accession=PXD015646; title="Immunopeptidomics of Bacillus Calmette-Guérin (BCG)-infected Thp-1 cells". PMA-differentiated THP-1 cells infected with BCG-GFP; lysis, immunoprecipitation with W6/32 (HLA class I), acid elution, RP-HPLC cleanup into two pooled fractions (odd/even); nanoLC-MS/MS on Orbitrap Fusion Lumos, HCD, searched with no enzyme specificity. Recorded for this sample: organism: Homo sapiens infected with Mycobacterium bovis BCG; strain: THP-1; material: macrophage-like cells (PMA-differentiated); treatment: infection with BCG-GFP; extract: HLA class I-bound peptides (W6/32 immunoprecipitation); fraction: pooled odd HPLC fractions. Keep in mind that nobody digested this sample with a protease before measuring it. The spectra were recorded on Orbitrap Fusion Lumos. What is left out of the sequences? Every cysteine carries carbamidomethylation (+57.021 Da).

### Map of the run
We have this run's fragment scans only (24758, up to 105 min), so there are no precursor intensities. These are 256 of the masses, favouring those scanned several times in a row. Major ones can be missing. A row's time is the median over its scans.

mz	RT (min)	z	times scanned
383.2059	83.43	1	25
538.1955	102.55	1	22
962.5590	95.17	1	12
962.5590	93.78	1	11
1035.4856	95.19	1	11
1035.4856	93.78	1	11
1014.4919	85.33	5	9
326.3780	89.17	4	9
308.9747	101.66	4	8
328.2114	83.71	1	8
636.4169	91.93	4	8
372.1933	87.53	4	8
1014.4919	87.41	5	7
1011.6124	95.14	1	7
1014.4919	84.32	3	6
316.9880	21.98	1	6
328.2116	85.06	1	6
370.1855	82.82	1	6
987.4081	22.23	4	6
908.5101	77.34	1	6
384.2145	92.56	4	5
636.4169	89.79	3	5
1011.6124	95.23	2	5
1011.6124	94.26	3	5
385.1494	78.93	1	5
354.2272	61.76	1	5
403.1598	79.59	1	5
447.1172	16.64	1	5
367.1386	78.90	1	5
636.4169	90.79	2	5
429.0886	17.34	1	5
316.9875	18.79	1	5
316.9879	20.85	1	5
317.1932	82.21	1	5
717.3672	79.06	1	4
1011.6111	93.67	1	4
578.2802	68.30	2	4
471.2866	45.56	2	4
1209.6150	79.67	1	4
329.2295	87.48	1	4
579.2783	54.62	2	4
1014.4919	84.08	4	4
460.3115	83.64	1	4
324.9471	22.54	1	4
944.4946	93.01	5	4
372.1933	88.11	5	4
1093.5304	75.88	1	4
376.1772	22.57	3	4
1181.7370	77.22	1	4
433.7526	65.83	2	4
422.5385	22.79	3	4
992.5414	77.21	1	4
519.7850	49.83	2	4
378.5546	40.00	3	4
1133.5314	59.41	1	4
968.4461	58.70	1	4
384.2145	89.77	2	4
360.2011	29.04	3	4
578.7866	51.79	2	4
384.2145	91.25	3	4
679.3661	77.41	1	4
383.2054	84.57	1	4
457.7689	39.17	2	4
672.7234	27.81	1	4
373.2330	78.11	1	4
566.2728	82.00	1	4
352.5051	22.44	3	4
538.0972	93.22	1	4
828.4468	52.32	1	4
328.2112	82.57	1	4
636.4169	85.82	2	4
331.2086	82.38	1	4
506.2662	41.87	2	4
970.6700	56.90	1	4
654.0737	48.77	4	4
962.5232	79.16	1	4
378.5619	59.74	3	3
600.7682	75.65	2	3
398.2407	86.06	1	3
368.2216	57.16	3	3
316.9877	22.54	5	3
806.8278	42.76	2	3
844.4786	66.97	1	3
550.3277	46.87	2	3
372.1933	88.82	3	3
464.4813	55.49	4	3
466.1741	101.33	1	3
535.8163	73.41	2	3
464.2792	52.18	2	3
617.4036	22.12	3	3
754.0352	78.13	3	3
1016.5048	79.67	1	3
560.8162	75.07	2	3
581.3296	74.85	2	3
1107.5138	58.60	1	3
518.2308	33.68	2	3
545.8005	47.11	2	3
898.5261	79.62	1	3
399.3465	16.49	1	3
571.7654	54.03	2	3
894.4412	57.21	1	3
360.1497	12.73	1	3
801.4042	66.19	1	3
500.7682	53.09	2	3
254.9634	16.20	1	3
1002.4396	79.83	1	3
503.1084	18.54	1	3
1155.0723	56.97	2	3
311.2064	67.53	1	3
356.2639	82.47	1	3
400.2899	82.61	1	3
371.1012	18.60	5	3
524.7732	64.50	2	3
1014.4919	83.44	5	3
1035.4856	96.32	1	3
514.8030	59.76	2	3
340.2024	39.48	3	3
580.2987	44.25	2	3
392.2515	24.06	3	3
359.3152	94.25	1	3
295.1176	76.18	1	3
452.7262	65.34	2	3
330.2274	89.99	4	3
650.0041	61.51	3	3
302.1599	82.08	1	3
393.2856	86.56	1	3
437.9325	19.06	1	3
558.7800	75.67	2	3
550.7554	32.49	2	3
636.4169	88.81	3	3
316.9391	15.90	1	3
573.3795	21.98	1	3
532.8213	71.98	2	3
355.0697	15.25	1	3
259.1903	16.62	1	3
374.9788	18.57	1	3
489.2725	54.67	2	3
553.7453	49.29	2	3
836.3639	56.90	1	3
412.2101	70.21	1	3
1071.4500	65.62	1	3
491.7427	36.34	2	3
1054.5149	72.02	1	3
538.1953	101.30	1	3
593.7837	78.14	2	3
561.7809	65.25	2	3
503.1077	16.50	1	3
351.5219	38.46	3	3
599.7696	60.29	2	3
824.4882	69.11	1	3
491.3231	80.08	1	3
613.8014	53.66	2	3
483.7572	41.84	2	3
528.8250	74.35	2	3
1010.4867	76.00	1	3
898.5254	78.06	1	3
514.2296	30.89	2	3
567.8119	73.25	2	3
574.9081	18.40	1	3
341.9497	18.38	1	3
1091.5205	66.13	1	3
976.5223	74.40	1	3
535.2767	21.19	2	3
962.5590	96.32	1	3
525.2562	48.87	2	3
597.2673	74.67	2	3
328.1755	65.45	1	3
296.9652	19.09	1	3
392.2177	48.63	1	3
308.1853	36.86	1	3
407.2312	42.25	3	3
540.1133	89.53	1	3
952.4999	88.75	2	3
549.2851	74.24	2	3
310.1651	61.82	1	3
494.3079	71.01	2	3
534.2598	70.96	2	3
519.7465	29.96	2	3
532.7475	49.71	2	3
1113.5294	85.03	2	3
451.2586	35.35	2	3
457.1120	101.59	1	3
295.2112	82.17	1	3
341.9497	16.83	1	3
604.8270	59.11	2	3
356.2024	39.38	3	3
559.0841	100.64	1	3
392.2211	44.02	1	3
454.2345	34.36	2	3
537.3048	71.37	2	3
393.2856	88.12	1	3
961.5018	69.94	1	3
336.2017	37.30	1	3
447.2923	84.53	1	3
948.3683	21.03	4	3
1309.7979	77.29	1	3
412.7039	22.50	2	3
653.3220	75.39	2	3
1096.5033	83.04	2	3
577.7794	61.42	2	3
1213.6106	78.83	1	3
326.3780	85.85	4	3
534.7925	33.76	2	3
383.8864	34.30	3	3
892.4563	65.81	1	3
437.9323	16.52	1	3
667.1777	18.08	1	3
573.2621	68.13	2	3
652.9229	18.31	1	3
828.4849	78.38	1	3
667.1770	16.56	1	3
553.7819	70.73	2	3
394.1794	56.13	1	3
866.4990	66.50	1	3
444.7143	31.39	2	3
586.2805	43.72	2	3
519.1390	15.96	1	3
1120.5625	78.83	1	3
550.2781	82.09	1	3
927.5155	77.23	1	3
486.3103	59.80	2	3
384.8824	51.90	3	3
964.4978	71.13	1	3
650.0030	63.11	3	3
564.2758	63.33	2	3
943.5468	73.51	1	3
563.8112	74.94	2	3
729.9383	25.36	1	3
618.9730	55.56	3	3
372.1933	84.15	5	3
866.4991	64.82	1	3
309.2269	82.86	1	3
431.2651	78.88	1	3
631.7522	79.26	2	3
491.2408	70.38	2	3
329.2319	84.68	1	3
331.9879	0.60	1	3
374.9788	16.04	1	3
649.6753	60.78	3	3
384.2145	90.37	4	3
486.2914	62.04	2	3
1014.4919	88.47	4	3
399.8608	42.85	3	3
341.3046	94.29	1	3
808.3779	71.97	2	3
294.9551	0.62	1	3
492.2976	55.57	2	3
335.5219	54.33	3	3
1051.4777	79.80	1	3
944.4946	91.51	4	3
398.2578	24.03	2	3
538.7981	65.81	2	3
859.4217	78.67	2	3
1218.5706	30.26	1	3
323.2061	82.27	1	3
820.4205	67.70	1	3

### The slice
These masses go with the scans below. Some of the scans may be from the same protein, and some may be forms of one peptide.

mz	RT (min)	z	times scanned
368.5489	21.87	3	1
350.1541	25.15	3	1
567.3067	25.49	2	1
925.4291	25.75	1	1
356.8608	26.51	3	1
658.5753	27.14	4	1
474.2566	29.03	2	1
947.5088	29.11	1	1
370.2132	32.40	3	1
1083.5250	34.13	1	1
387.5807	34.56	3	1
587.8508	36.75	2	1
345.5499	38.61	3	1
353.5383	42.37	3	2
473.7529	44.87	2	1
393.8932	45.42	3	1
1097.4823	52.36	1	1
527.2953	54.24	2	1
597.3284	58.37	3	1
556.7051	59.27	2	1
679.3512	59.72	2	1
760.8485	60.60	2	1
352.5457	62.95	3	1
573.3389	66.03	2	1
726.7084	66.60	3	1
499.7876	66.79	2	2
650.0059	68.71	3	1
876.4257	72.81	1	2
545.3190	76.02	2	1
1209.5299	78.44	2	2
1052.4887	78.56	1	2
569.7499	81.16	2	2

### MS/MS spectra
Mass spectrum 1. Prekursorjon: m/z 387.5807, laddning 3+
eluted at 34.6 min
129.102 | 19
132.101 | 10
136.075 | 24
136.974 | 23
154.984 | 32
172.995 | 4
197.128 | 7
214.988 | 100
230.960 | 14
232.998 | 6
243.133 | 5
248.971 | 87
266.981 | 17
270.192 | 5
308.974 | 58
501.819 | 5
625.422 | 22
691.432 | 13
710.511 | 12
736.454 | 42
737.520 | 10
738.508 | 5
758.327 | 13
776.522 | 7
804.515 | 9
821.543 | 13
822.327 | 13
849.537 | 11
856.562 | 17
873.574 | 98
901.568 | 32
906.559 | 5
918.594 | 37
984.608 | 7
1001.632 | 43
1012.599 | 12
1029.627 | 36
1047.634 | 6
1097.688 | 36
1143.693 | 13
Best hit: RLAKRLYQL
Probability correct: 98%
Source protein: PH and SEC7 domain-containing protein 3 (PSD3, Q9NYI0, Homo sapiens)
Ions assigned: 873.574: a7 | 1001.632: a8 | 1029.627: b8 | 901.568: b7 | 136.075: Y immonium | 625.422: b5 | 1012.599: b8-17 | 710.511: a6 | 132.101: y1 | 243.133: y2-17 | 738.508: b6 | 270.192: b2

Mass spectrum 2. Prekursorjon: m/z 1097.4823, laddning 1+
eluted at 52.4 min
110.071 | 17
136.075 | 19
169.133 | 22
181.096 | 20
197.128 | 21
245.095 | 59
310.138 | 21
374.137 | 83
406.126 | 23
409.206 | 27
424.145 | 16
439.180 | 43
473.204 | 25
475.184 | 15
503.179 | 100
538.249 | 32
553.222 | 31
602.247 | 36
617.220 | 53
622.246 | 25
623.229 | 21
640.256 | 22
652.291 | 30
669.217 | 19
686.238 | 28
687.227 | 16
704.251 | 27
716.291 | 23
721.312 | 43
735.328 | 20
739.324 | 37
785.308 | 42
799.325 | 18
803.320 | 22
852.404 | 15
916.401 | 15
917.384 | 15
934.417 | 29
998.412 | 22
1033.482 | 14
Best hit: VPM(ox)EENSIY
Probability correct: 99%
Source protein: Docking protein 3 (DOK3, Q7L591, Homo sapiens)
Ions assigned: 503.179: internal PM(ox)EE | 374.137: internal PM(ox)E | 617.220: internal PM(ox)EEN | 785.308: b7-18 | 739.324: b7-64 | 602.247: b5 | 538.249: b5-64 | 652.291: b6-64 | 934.417: y8-64 | 409.206: b4-64 | 704.251: internal PM(ox)EENS | 473.204: b4 | 406.126: internal M(ox)EE | 716.291: b6 | 169.133: a2 | 803.320: b7 | 998.412: y8 | 197.128: b2 | 136.075: Y immonium | 852.404: b8-64 | 916.401: b8 | 1033.482: precursor-64

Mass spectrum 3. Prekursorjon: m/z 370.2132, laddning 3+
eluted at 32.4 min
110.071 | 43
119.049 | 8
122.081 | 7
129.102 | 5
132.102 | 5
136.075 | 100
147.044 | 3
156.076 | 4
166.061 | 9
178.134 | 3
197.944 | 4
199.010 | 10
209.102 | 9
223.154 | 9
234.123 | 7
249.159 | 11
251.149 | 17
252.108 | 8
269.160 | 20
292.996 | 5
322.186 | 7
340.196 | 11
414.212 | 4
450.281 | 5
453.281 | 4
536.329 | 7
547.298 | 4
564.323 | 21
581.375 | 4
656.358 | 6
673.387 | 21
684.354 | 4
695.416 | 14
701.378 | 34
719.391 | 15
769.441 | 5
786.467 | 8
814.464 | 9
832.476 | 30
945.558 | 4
Best hit: YLHNKLAHI
Probability correct: 99%
Source protein: RNA polymerase II elongation factor ELL2 (ELL2, O00472, Homo sapiens)
Ions assigned: 136.075: Y immonium | 110.071: H immonium | 832.476: y7 | 269.160: y2 | 251.149: y2-18 | 695.416: y6 | 249.159: a2 | 340.196: y3 | 209.102: internal AH | 252.108: internal HN | 322.186: y3-18 | 450.281: internal KLAH | 132.102: y1 | 453.281: y4 | 581.375: y5 | 414.212: b3 | 945.558: y8

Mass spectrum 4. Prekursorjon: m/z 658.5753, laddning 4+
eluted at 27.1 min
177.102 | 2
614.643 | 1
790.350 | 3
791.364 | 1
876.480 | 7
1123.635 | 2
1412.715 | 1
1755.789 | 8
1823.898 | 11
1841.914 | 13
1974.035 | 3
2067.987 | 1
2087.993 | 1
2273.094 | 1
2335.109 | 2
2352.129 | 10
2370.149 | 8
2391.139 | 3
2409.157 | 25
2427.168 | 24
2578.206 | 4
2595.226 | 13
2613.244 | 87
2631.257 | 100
Best hit: GFGPGKMDSRGEHRQDRRERPY
Probability correct: 90%
Source protein: RNA-binding protein FUS (FUS, P35637, Homo sapiens)
Ions assigned: 2631.257: precursor | 2409.157: y20-18 | 2427.168: y20 | 1841.914: y14 | 1823.898: y14-18 | 2352.129: y19-18 | 1755.789: b16 | 2370.149: y19 | 876.480: y6 | 790.350: b8 | 177.102: a2 | 2335.109: b20-18 | 2067.987: b18 | 614.643: y14(3+) | 2273.094: y18 | 1412.715: y10 | 2087.993: y16

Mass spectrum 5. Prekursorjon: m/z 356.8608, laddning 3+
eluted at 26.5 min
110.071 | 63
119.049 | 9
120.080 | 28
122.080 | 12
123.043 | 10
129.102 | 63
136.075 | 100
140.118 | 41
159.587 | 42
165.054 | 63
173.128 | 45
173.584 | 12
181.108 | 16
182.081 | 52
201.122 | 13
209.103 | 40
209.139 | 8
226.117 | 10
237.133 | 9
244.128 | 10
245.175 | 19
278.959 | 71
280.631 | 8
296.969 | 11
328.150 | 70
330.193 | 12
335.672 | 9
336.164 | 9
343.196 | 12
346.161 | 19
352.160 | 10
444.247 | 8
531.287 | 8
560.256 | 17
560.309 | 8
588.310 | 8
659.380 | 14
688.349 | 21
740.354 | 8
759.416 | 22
Best hit: TVKDSRTVY
Probability correct: 99%
Source protein: T-complex protein 1 subunit beta (CCT2, P78371, Homo sapiens)
Ions assigned: 136.075: Y immonium | 182.081: y1 | 173.128: a2 | 201.122: b2 | 343.196: internal VKD | 444.247: b4 | 740.354: y6

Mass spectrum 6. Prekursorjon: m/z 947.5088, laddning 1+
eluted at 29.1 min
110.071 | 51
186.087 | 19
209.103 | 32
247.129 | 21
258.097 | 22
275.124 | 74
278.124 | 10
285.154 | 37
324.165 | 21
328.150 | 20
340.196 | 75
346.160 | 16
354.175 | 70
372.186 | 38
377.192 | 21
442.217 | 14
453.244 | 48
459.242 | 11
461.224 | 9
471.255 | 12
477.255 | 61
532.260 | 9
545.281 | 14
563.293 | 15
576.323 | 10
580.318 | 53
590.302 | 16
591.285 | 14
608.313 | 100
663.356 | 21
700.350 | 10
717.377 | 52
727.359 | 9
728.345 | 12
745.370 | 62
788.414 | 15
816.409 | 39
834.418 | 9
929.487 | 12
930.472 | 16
Best hit: NAVSVHHAL
Probability correct: 99%
Source protein: PH and SEC7 domain-containing protein 3 (PSD3, Q9NYI0, Homo sapiens)
Ions assigned: 608.313: b6 | 340.196: y3 | 275.124: internal HH | 354.175: b4-18 | 745.370: b7 | 477.255: y4 | 580.318: a6 | 717.377: a7 | 110.071: H immonium | 453.244: b5-18 | 816.409: b8 | 372.186: b4 | 285.154: b3 | 209.103: internal HA | 247.129: internal HH-28 | 324.165: internal SVH | 663.356: y6 | 186.087: b2 | 590.302: b6-18 | 346.160: internal HHA | 930.472: precursor-17 | 788.414: a8 | 591.285: b6-17 | 929.487: precursor-18 | 728.345: b7-17 | 471.255: b5 | 459.242: y4-18 | 576.323: y5 | 727.359: b7-18 | 461.224: internal SVHH

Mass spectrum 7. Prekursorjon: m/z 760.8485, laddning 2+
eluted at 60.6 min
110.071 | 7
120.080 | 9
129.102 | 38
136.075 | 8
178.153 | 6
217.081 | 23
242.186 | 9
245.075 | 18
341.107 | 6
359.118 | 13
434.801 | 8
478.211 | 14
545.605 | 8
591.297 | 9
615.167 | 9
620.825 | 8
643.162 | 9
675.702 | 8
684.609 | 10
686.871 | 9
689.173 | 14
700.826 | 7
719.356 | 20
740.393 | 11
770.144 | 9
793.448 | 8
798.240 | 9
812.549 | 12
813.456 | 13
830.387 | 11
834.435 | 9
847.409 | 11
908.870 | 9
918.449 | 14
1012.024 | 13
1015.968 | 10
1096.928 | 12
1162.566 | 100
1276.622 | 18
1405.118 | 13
Best hit: DENPFAQGALKSED
Probability correct: 99%
Source protein: Gelsolin (GSN, P06396, Homo sapiens)
Ions assigned: 1162.566: y11 | 217.081: a2 | 719.356: y7 | 245.075: b2 | 1276.622: y12 | 478.211: y4 | 918.449: y9 | 359.118: b3 | 847.409: y8 | 830.387: y8-17 | 242.186: internal LK | 120.080: F immonium | 591.297: y5 | 341.107: b3-18

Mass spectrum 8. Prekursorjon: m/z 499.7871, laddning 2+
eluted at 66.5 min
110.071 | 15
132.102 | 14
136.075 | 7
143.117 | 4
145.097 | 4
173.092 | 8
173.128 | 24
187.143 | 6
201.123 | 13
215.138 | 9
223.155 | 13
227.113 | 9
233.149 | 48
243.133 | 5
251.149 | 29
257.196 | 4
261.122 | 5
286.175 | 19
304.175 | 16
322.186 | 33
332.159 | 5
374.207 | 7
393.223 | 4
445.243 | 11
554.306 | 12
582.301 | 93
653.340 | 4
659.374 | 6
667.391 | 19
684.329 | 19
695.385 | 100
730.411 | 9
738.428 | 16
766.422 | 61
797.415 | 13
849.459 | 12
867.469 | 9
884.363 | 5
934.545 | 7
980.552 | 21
Best hit: HLAPYLATL
Probability correct: 99%
Source protein: Mediator of RNA polymerase II transcription subunit 13-like (MED13L, Q71F56, Homo sapiens)
Ions assigned: 695.385: b6 | 582.301: b5 | 766.422: b7 | 233.149: y2 | 322.186: b3 | 251.149: b2 | 667.391: a6 | 286.175: y3-18 | 304.175: b3-18 | 738.428: a7 | 110.071: H immonium | 132.102: y1 | 223.155: a2 | 849.459: b8-18 | 554.306: a5 | 445.243: internal LAPY | 215.138: y2-18 | 867.469: b8 | 730.411: y7-18 | 173.092: internal AT | 136.075: Y immonium | 374.207: internal PYL | 659.374: y6-18 | 332.159: internal APY | 261.122: internal PY | 145.097: internal AT-28

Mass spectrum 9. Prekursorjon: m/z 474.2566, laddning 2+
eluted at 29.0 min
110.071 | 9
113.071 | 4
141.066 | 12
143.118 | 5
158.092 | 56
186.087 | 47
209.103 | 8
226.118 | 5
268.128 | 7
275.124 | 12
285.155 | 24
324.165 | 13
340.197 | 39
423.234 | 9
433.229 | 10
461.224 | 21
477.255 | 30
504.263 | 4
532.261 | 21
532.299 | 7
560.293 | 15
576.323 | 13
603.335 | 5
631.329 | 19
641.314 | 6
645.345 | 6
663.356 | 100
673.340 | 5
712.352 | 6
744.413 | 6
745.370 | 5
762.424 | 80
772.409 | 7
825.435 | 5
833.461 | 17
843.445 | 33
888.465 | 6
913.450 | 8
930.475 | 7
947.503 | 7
The same neutral mass as scan 6, in a different charge state and at about the same time. Shared peaks include that scan's b2, b3, b7, y3, y4, y5 and y6.
Best hit: NAVSVHHAL
Probability correct: 99%
Source protein: PH and SEC7 domain-containing protein 3 (PSD3, Q9NYI0, Homo sapiens)
Ions assigned: 663.356: y6 | 762.424: y7 | 158.092: a2 | 186.087: b2 | 340.197: y3 | 477.255: y4 | 285.155: b3 | 461.224: internal SVHH | 833.461: y8 | 324.165: internal SVH | 576.323: y5 | 275.124: internal HH | 423.234: internal VSVH | 110.071: H immonium | 209.103: internal HA | 947.503: precursor | 268.128: b3-17 | 744.413: y7-18 | 645.345: y6-18 | 745.370: b7

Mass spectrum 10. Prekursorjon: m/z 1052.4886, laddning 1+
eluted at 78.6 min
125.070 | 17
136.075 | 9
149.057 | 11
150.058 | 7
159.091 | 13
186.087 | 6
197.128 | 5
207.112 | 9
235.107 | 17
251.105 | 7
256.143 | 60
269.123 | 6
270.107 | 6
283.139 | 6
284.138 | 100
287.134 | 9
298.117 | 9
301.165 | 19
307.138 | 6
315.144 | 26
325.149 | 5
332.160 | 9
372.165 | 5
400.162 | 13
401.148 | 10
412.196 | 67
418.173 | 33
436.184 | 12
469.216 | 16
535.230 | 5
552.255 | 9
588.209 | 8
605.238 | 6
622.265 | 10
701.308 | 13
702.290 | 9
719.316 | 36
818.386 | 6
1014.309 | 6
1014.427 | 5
Best hit: YAVPWQGTM
Probability correct: 99%
Source protein: Cystatin-C (CST3, P01034, Homo sapiens)
Ions assigned: 412.196: internal PWQ | 719.316: y6 | 418.173: y4-18 | 235.107: b2 | 469.216: internal PWQG | 159.091: W immonium | 701.308: y6-18 | 436.184: y4 | 622.265: y5 | 702.290: y6-17 | 207.112: a2 | 136.075: Y immonium | 287.134: internal QGT | 251.105: y2 | 150.058: y1 | 605.238: y5-17 | 818.386: y7 | 269.123: internal QGT-18 | 372.165: internal WQG

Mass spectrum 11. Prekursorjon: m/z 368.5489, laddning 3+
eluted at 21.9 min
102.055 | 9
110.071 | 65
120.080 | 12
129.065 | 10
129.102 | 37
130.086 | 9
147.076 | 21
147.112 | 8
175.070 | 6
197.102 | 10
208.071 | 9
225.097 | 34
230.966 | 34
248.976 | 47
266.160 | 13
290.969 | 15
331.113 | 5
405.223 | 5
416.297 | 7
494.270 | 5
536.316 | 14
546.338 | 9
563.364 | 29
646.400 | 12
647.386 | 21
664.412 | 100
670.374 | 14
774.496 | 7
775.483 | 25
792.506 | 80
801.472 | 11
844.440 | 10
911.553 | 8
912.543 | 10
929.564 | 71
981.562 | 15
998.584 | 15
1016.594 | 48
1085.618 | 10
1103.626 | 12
Best hit: SSHKTFRIK
Probability correct: 99%
Source protein: Large ribosomal subunit protein eL39 (RPL39, P62891, Homo sapiens)
Ions assigned: 664.412: y5 | 792.506: y6 | 929.564: y7 | 110.071: H immonium | 1016.594: y8 | 129.102: y1-18 | 225.097: internal SH | 563.364: y4 | 775.483: y6-17 | 647.386: y5-17 | 147.076: a2 | 998.584: y8-18 | 266.160: internal HK | 646.400: y5-18 | 120.080: F immonium | 1103.626: precursor | 844.440: b7 | 197.102: internal SH-28 | 912.543: y7-17 | 546.338: y4-17 | 130.086: y1-17 | 147.112: y1 | 911.553: y7-18 | 774.496: y6-18 | 416.297: y3 | 175.070: b2 | 405.223: internal TFR

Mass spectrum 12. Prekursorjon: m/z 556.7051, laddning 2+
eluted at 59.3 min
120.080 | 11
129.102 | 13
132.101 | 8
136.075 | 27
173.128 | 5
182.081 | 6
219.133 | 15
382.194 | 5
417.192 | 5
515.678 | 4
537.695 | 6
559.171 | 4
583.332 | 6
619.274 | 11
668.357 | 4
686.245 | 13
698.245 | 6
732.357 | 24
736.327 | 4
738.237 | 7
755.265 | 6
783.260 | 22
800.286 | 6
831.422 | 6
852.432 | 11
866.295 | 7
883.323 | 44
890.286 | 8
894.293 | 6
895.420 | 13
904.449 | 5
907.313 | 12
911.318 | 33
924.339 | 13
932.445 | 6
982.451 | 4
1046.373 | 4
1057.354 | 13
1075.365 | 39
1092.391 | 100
Best hit: not identified

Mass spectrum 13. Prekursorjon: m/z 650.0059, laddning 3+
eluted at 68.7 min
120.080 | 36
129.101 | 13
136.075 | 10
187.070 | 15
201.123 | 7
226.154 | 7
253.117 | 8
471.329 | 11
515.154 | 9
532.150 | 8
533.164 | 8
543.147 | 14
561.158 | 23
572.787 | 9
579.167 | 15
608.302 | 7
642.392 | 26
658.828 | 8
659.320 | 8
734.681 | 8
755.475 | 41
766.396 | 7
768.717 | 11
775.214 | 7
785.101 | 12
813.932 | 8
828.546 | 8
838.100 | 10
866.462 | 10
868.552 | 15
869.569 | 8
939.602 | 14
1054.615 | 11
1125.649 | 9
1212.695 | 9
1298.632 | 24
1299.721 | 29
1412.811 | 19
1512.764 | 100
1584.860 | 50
Best hit: ESFGDLSSADAILGNPKVK
Probability correct: 99%
Source protein: Hemoglobin fetal subunit beta (P02081, Bos taurus) (or a close relative), a common contaminant
Ions assigned: 1584.860: y16 | 755.475: y7 | 120.080: F immonium | 1299.721: y13 | 642.392: y6 | 1412.811: y14 | 187.070: internal AD | 868.552: y8 | 939.602: y9 | 129.101: y1-18 | 1054.615: y10 | 471.329: y4 | 866.462: y17(2+) | 1125.649: y11 | 1212.695: y12 | 201.123: internal LS | 226.154: internal PK

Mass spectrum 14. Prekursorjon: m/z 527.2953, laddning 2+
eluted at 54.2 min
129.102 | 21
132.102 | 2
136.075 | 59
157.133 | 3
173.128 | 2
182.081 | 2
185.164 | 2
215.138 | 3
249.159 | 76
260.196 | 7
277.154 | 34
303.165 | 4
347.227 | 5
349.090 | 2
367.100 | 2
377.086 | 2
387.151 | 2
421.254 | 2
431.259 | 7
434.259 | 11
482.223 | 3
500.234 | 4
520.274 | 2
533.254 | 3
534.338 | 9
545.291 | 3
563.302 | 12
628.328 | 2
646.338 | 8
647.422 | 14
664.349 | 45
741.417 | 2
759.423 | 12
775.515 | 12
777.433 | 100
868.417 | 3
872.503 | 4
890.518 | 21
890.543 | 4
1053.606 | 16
Best hit: YLLTESSKL
Probability correct: 99%
Source protein: COMM domain-containing protein 2 (COMMD2, Q86X83, Homo sapiens)
Ions assigned: 777.433: y7 | 249.159: a2 | 136.075: Y immonium | 664.349: y6 | 277.154: b2 | 890.518: y8 | 563.302: y5 | 759.423: y7-18 | 434.259: y4 | 646.338: y6-18 | 260.196: y2 | 347.227: y3 | 303.165: internal SSK | 872.503: y8-18 | 545.291: y5-18 | 215.138: internal LT | 132.102: y1

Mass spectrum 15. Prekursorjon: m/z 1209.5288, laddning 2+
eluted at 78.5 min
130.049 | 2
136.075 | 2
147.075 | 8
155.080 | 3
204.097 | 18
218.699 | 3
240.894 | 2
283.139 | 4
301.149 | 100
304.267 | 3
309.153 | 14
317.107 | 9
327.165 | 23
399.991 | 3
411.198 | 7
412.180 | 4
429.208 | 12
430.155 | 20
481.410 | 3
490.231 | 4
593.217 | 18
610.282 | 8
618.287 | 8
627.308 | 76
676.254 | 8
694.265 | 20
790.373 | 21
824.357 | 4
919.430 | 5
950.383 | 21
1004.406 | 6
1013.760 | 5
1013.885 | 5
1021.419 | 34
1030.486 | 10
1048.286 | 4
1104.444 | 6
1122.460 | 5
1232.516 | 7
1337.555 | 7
Best hit: (ac)-ASNDYTQQATQSYGAYPTQPGQ
Probability correct: 99%
Source protein: RNA-binding protein FUS (FUS, P35637, Homo sapiens)
Ions assigned: 301.149: y3 | 627.308: y6 | 1021.419: b9 | 327.165: internal PTQ | 950.383: b8 | 790.373: y7 | 694.265: b6 | 430.155: b4 | 204.097: y2 | 593.217: b5 | 309.153: internal PTQ-18 | 429.208: y4 | 317.107: internal SND | 676.254: b6-18 | 147.075: y1 | 610.282: y6-17 | 411.198: y4-18 | 1337.555: b12 | 1232.516: b11-18 | 1122.460: b10 | 412.180: y4-17 | 283.139: y3-18 | 490.231: internal YPTQ | 155.080: internal PG | 136.075: Y immonium | 130.049: y1-17

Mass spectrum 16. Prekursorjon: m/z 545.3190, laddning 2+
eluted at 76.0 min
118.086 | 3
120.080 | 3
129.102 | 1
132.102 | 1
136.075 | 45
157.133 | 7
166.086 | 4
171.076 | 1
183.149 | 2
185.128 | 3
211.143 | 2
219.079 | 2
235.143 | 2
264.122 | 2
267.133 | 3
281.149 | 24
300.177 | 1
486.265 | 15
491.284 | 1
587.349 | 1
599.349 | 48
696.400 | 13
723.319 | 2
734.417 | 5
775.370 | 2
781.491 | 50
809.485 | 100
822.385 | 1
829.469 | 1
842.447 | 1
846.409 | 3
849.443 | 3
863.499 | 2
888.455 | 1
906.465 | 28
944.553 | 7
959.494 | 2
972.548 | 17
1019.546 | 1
Best hit: RTLDLPIYV
Probability correct: 90%
Source protein: Coatomer subunit alpha (COPA, P53621, Homo sapiens)
Ions assigned: 809.485: b7 | 781.491: a7 | 599.349: b5 | 136.075: Y immonium | 281.149: y2 | 972.548: b8 | 486.265: b4 | 696.400: b6 | 944.553: a8 | 118.086: y1 | 183.149: internal LP-28 | 211.143: internal LP | 300.177: b5(2+) | 491.284: y4
Probably co-isolated: ALGDFDRALL (2+), giving 132.102: y1 | 185.128: b2 | 587.349: y5 | 734.417: y6 | 775.370: b7 | 846.409: b8 | 849.443: y7 | 906.465: y8 | 959.494: b9 | 1019.546: y9

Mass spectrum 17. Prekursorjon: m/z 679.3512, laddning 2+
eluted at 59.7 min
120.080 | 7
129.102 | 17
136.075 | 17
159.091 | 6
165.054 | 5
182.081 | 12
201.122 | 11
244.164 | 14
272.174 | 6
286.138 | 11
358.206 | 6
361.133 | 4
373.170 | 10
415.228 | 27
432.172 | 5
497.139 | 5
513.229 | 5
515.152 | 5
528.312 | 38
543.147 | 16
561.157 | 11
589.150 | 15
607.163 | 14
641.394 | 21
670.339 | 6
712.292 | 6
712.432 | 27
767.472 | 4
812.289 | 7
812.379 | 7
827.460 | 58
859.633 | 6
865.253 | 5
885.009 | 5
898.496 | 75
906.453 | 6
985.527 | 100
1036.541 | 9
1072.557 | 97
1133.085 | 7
Best hit: GDLSSADAILGNPK
Probability correct: 99%
Source protein: Hemoglobin fetal subunit beta (P02081, Bos taurus) (or a close relative), a common contaminant
Ions assigned: 985.527: y10 | 1072.557: y11 | 898.496: y9 | 827.460: y8 | 528.312: y5 | 712.432: y7 | 415.228: y4 | 641.394: y6 | 129.102: y1-18 | 244.164: y2 | 286.138: b3 | 201.122: internal LS | 373.170: b4 | 812.379: b9-18 | 358.206: y3 | 670.339: precursor-18(2+) | 513.229: b6-18 | 361.133: internal SSAD

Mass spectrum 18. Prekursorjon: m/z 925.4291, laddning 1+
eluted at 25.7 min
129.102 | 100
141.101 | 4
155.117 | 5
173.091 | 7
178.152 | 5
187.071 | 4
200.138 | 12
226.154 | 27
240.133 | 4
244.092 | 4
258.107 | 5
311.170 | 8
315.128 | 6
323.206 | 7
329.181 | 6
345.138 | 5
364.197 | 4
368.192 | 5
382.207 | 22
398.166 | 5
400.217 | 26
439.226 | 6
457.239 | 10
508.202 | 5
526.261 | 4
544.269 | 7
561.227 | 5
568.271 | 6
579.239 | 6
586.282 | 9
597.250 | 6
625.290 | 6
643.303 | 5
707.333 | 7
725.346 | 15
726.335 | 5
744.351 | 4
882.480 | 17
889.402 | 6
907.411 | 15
Best hit: EAKAGEGTY
Probability correct: 99%
Source protein: Pescadillo homolog (PES1, O00541, Homo sapiens)
Ions assigned: 400.217: b4 | 382.207: b4-18 | 725.346: y7 | 907.411: precursor-18 | 457.239: b5 | 586.282: b6 | 707.333: y7-18 | 173.091: a2 | 329.181: b3 | 568.271: b6-18 | 579.239: y6-18 | 597.250: y6 | 315.128: internal AGEG | 439.226: b5-18 | 625.290: b7-18 | 726.335: b8-18 | 643.303: b7 | 345.138: internal GEGT | 258.107: internal AGE | 508.202: y5-18 | 244.092: internal GEG | 744.351: b8

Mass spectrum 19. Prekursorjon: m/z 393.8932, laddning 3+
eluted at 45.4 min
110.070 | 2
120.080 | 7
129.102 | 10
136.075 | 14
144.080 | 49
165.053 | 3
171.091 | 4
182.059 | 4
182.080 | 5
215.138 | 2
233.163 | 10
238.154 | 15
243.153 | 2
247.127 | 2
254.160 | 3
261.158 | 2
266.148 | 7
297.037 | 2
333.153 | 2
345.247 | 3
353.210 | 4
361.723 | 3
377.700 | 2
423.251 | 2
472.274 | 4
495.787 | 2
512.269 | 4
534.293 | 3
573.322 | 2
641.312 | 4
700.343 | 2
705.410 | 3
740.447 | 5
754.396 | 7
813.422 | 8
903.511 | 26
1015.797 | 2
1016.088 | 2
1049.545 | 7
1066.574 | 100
Best hit: no peptide assigned

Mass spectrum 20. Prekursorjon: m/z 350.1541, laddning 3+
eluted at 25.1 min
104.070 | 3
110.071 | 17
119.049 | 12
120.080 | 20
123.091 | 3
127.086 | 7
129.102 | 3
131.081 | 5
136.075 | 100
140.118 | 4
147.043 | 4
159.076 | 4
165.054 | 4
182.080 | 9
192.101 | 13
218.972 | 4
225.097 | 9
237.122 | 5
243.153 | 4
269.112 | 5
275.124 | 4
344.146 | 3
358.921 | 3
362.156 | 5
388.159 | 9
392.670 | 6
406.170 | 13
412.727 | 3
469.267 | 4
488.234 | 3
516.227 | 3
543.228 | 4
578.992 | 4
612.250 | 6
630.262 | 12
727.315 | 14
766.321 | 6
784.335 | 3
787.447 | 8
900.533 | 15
Best hit: YTGPSHHSY
Probability correct: 99%
Source protein: Histone acetyltransferase KAT6A (KAT6A, Q92794, Homo sapiens)
Ions assigned: 136.075: Y immonium | 110.071: H immonium | 727.315: y6 | 406.170: y3 | 630.262: y5 | 388.159: y3-18 | 182.080: y1 | 225.097: internal SH | 766.321: y7-18 | 612.250: y5-18 | 392.670: y7(2+) | 269.112: y2 | 237.122: a2 | 362.156: internal SHH | 131.081: internal TG-28 | 543.228: y4 | 275.124: internal HH | 159.076: internal TG | 344.146: precursor-18(3+) | 784.335: y7

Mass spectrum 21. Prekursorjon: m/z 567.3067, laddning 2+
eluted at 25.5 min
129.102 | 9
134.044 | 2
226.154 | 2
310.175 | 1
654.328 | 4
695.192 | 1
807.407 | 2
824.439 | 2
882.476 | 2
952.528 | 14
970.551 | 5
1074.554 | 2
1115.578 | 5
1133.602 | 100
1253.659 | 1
Best hit: RPREDAVKY
Probability correct: 90%
Source protein: Protein TANC1 (TANC1, Q9C0D5, Homo sapiens)
Ions assigned: 1133.602: precursor | 952.528: b8 | 654.328: b5 | 824.439: b7 | 807.407: b7-17 | 310.175: y2

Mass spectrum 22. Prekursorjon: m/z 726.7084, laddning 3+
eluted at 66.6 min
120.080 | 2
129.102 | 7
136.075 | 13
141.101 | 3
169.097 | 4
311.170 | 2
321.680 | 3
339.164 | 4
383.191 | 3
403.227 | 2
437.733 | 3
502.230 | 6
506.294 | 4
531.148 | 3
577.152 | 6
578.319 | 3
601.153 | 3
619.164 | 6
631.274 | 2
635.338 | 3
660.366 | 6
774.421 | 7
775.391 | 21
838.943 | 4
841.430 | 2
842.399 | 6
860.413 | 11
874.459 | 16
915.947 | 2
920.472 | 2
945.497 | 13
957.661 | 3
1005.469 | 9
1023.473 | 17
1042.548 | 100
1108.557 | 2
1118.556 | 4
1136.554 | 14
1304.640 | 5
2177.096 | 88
Best hit: (pyro)-QNLYEKTYLPAVDEKLRD
Probability correct: 99%
Source protein: Apolipoprotein C-II (APOC2, P02655, Homo sapiens)
Ions assigned: 1042.548: y9 | 775.391: y6 | 1023.473: b8 | 874.459: y7 | 1136.554: b9 | 945.497: y8 | 136.075: Y immonium | 860.413: b7 | 1005.469: b8-18 | 774.421: y13(2+) | 502.230: b4 | 660.366: y5 | 842.399: b7-18 | 1304.640: b11 | 339.164: b3 | 838.943: y14(2+) | 506.294: internal KTYL | 169.097: internal PA | 1118.556: b9-18 | 437.733: y7(2+) | 141.101: internal PA-28 | 578.319: y10(2+) | 383.191: internal PAVD | 321.680: y5-18(2+) | 1108.557: a9 | 403.227: y3 | 920.472: y15(2+) | 631.274: b5 | 311.170: a3

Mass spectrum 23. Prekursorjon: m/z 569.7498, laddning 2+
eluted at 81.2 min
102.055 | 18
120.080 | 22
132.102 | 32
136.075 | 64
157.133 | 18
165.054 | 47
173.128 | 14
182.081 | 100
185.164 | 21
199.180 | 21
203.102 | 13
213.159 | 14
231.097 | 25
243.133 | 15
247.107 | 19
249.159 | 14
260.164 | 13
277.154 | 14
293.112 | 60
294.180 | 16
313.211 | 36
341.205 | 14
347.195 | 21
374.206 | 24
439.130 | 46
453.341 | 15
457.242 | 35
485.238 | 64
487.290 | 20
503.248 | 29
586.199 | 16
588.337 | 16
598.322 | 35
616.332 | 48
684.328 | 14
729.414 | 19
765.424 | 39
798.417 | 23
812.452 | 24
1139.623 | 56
Best hit: unidentified

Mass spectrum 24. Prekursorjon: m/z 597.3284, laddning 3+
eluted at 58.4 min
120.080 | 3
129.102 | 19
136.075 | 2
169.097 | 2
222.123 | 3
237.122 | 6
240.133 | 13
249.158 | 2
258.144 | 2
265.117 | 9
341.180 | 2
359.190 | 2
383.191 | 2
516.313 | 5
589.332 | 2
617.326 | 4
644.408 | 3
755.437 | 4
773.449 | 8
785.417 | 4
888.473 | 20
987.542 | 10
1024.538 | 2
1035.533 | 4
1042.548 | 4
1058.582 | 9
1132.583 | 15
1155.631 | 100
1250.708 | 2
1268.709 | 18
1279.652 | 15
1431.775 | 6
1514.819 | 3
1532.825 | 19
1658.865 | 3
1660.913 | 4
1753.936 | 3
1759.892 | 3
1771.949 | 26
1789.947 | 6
Best hit: EKTYLPAVDEKLRDL
Probability correct: 99%
Source protein: Apolipoprotein C-II (APOC2, P02655, Homo sapiens)
Ions assigned: 1155.631: y10 | 888.473: y7 | 1532.825: y13 | 1268.709: y11 | 240.133: b2-18 | 987.542: y8 | 1058.582: y9 | 265.117: internal TY | 773.449: y6 | 1431.775: y12 | 237.122: internal TY-28 | 516.313: y4 | 755.437: y6-18 | 617.326: b5-18 | 785.417: b7-18 | 1660.913: y14 | 1658.865: b14 | 1514.819: y13-18 | 644.408: y5 | 258.144: b2 | 383.191: internal PAVD | 169.097: internal PA | 136.075: Y immonium | 359.190: b3 | 1250.708: y11-18 | 341.180: b3-18

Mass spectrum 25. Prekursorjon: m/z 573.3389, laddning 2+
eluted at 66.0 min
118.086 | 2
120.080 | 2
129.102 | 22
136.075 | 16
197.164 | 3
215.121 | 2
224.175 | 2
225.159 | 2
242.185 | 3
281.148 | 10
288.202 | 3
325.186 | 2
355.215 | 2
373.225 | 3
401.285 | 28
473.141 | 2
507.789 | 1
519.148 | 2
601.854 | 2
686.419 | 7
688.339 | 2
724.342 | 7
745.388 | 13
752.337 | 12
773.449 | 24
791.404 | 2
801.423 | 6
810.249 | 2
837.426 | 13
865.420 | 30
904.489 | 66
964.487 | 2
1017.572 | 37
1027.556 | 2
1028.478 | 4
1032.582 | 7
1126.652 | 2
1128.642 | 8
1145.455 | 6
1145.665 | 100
Best hit: KLMSLGDIRL
Probability correct: 99%
Source protein: Dystonin (DST, Q03001, Homo sapiens)
Ions assigned: 1145.665: precursor | 904.489: y8 | 1017.572: y9 | 401.285: y3 | 773.449: y7 | 745.388: b7 | 686.419: y6 | 373.225: b3 | 288.202: y2 | 242.185: b2 | 224.175: b2-18 | 355.215: b3-18 | 225.159: b2-17 | 507.789: b9(2+)

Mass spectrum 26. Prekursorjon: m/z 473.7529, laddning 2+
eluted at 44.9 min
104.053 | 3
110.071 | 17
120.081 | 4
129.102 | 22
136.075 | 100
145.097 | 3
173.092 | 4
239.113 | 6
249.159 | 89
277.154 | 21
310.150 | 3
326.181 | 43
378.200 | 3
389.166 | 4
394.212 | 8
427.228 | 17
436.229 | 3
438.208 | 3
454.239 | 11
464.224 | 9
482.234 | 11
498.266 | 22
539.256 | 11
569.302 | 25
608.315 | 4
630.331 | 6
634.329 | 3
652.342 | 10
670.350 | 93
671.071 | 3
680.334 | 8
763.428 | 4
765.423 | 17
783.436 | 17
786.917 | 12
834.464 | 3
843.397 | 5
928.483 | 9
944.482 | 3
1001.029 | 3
Best hit: YLTAATHGL
Probability correct: 99%
Source protein: Coatomer subunit alpha (COPA, P53621, Homo sapiens)
Ions assigned: 136.075: Y immonium | 670.350: y7 | 249.159: a2 | 326.181: y3 | 569.302: y6 | 498.266: y5 | 277.154: b2 | 765.423: y8-18 | 783.436: y8 | 110.071: H immonium | 427.228: y4 | 652.342: y7-18 | 239.113: internal TH | 173.092: internal TA | 378.200: b3 | 145.097: internal TA-28 | 310.150: internal ATH

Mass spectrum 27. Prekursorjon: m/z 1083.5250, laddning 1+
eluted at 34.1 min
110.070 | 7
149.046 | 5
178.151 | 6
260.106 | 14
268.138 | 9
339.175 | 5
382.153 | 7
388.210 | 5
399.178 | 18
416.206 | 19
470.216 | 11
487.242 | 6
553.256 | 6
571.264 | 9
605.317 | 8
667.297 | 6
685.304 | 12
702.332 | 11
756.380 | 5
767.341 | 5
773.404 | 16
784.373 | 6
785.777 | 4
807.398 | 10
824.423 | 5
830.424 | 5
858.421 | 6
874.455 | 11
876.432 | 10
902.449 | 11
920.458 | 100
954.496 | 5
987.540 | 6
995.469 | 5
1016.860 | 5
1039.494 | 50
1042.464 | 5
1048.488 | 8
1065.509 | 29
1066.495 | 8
Best hit: MQRATNVTY
Probability correct: 99%
Source protein: Bifunctional 3'-phosphoadenosine 5'-phosphosulfate synthase 1 (PAPSS1, O43252, Homo sapiens)
Ions assigned: 1065.509: precursor-18 | 416.206: b3 | 260.106: b2 | 685.304: b6-17 | 874.455: a8 | 470.216: b4-17 | 902.449: b8 | 702.332: b6 | 807.398: y7-17 | 571.264: b5-17 | 1066.495: precursor-17 | 487.242: b4 | 784.373: b7-17 | 824.423: y7 | 388.210: a3

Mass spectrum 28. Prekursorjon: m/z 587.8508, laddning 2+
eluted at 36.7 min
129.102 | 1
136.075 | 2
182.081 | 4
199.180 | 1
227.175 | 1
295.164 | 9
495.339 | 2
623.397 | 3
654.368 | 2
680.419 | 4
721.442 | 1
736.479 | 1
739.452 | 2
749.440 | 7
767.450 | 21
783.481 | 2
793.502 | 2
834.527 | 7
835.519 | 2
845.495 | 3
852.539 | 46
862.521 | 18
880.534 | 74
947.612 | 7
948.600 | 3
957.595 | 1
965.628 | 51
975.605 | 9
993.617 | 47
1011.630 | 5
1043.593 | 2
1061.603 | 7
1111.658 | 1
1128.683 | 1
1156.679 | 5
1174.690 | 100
Best hit: LPRKQGSILY
Probability correct: 99%
Source protein: ATP-dependent DNA/RNA helicase DHX36 (DHX36, Q9H2U1, Homo sapiens)
Ions assigned: 1174.690: precursor | 880.534: b8 | 965.628: a9 | 993.617: b9 | 852.539: a8 | 767.450: b7 | 862.521: b8-18 | 975.605: b9-18 | 295.164: y2 | 749.440: b7-18 | 1061.603: y9 | 182.081: y1 | 680.419: b6 | 623.397: b5 | 739.452: a7 | 654.368: internal PRKQGS | 136.075: Y immonium | 1043.593: y9-18 | 495.339: b4 | 199.180: internal IL-28 | 227.175: internal IL

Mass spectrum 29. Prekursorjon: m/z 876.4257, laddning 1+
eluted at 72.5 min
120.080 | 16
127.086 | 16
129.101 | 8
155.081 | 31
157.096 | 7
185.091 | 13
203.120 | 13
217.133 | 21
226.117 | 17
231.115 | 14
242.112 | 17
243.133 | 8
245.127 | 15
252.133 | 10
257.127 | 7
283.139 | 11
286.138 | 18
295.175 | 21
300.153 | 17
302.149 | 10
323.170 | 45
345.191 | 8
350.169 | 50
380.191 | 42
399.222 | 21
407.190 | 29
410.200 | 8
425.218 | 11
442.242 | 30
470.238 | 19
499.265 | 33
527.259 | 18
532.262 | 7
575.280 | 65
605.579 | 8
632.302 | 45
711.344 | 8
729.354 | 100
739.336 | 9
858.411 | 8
Best hit: FPGPAGPSF
Probability correct: 99%
Source protein: Deoxyribonuclease-2-alpha (DNASE2, O00115, Homo sapiens)
Ions assigned: 729.354: y8 | 575.280: y6 | 350.169: y3 | 632.302: y7 | 323.170: internal PGPA | 380.191: internal PGPAG | 499.265: a6 | 155.081: internal PG | 442.242: a5 | 407.190: y4 | 217.133: a2 | 470.238: b5 | 527.259: b6 | 242.112: internal GPS | 226.117: internal GPA | 127.086: internal PG-28 | 120.080: F immonium | 245.127: b2 | 185.091: internal PS | 283.139: internal GPAG | 302.149: b3 | 252.133: internal PGP | 858.411: precursor-18 | 711.344: b8 | 410.200: internal PAGPS | 157.096: internal PS-28

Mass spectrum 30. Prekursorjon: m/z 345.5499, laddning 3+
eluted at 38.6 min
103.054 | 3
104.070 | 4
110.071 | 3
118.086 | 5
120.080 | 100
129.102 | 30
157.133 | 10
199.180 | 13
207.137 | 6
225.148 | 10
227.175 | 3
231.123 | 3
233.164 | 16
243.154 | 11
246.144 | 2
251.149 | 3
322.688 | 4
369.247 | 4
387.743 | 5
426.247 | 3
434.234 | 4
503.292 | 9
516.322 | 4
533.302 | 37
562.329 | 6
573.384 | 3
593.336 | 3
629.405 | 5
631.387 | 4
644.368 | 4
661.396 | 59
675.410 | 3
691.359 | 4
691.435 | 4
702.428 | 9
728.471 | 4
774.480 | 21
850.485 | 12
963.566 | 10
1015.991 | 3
Best hit: FILKARSTV
Probability correct: 99%
Source protein: Dynein light chain roadblock-type 1 (DYNLRB1, Q9NP97, Homo sapiens)
Ions assigned: 120.080: F immonium | 661.396: y6 | 533.302: y5 | 774.480: y7 | 233.164: a2 | 199.180: internal IL-28 | 118.086: y1 | 387.743: y7(2+) | 322.688: y6-17(2+) | 644.368: y6-17 | 227.175: internal IL

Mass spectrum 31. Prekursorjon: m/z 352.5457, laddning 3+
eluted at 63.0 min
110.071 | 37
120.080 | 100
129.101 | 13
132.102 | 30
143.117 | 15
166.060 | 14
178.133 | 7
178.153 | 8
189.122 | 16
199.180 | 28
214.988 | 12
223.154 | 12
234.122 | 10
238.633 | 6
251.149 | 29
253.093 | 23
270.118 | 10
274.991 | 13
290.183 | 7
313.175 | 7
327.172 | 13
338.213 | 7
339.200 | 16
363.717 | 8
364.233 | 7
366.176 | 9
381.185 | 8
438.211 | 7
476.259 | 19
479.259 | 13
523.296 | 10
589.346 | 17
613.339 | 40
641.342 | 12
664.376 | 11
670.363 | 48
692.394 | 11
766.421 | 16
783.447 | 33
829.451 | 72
Best hit: LLHDKLFGL
Probability correct: 99%
Source protein: N-alpha-acetyltransferase 35, NatC auxiliary subunit (NAA35, Q5VZE5, Homo sapiens)
Ions assigned: 120.080: F immonium | 829.451: y7 | 110.071: H immonium | 132.102: y1 | 251.149: internal LH | 199.180: a2 | 253.093: internal HD | 589.346: b5-18 | 189.122: y2 | 479.259: b4 | 223.154: internal LH-28 | 692.394: y6 | 366.176: internal LHD | 381.185: internal HDK | 364.233: b3

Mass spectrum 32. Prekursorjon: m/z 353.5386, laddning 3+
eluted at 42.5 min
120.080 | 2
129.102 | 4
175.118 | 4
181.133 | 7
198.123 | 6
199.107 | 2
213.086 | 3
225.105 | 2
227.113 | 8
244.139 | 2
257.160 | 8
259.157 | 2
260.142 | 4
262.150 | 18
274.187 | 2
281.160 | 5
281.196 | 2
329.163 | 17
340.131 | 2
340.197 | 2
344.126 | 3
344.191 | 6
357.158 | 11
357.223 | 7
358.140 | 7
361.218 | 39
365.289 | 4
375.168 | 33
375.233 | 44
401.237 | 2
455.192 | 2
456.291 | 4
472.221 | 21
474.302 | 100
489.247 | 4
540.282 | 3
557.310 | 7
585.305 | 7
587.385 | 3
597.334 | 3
Best hit: KMDPIISRV
Probability correct: 99%
Source protein: Protein BTG2 (BTG2, P78543, Homo sapiens)
Ions assigned: 474.302: y4 | 361.218: y3 | 375.168: b3 | 472.221: b4 | 357.158: b3-18 | 257.160: y2-17 | 358.140: b3-17 | 585.305: b5 | 357.223: internal ISR | 557.310: a5 | 344.191: y3-17 | 456.291: y4-18 | 260.142: b2 | 213.086: internal DP | 344.126: internal MDP | 587.385: y5 | 455.192: b4-17 | 274.187: y2 | 244.139: internal SR

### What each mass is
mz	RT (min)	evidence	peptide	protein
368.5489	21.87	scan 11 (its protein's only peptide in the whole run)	SSHKTFRIK	RPL39 (rests on one peptide)
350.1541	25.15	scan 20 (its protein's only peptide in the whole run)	YTGPSHHSY	KAT6A (rests on one peptide)
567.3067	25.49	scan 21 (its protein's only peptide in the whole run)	RPREDAVKY	TANC1 (rests on one peptide)
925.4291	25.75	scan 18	EAKAGEGTY	PES1
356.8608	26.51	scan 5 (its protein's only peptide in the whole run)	TVKDSRTVY	CCT2 (rests on one peptide)
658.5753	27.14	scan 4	GFGPGKMDSRGEHRQDRRERPY	FUS
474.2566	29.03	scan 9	NAVSVHHAL	PSD3
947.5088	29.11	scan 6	NAVSVHHAL	PSD3
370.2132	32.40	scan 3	YLHNKLAHI	ELL2
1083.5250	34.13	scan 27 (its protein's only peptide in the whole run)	MQRATNVTY	PAPSS1 (rests on one peptide)
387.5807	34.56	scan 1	RLAKRLYQL	PSD3
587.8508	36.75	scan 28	LPRKQGSILY	DHX36
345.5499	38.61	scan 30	FILKARSTV	DYNLRB1
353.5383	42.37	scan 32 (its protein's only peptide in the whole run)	KMDPIISRV	BTG2 (rests on one peptide)
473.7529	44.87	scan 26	YLTAATHGL	COPA
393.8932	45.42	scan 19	unknown	-
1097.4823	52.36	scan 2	VPM(ox)EENSIY	DOK3
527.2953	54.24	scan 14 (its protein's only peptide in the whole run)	YLLTESSKL	COMMD2 (rests on one peptide)
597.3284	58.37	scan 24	EKTYLPAVDEKLRDL	APOC2
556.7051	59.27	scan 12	unknown	-
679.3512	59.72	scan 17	GDLSSADAILGNPK	Hemoglobin fetal subunit beta (P02081) of Bos taurus (or a close relative), a contaminant
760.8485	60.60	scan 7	DENPFAQGALKSED	GSN
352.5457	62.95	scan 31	LLHDKLFGL	NAA35
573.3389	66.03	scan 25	KLMSLGDIRL	DST
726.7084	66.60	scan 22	(pyro)-QNLYEKTYLPAVDEKLRD	APOC2
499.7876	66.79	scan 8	HLAPYLATL	MED13L
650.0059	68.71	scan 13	ESFGDLSSADAILGNPKVK	Hemoglobin fetal subunit beta (P02081) of Bos taurus (or a close relative), a contaminant
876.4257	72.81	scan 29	FPGPAGPSF	DNASE2
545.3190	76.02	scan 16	RTLDLPIYV	COPA
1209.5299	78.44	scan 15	(ac)-ASNDYTQQATQSYGAYPTQPGQ	FUS
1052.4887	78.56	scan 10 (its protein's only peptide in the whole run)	YAVPWQGTM	CST3 (rests on one peptide)
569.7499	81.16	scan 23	unknown	-

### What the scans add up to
- Scans 1, 6 and 9: 2 peptides of PH and SEC7 domain-containing protein 3 (PSD3, Q9NYI0, Homo sapiens). These scans cover residues 587-595 and 844-852 of its 1048 residues.
- Scans 4 and 15: 2 peptides of RNA-binding protein FUS (FUS, P35637, Homo sapiens). These scans cover residues 2-23 and 505-526 of its 526 residues.
- Scans 13 and 17: 2 peptides of Hemoglobin fetal subunit beta (P02081, Bos taurus), a common contaminant. These scans cover residues 42-60 of its 145 residues.
- Scans 16 and 26: 2 peptides of Coatomer subunit alpha (COPA, P53621, Homo sapiens). These scans cover residues 562-570 and 759-767 of its 1224 residues.
- Scans 22 and 24: 2 peptides of Apolipoprotein C-II (APOC2, P02655, Homo sapiens). These scans cover residues 56-74 of its 101 residues.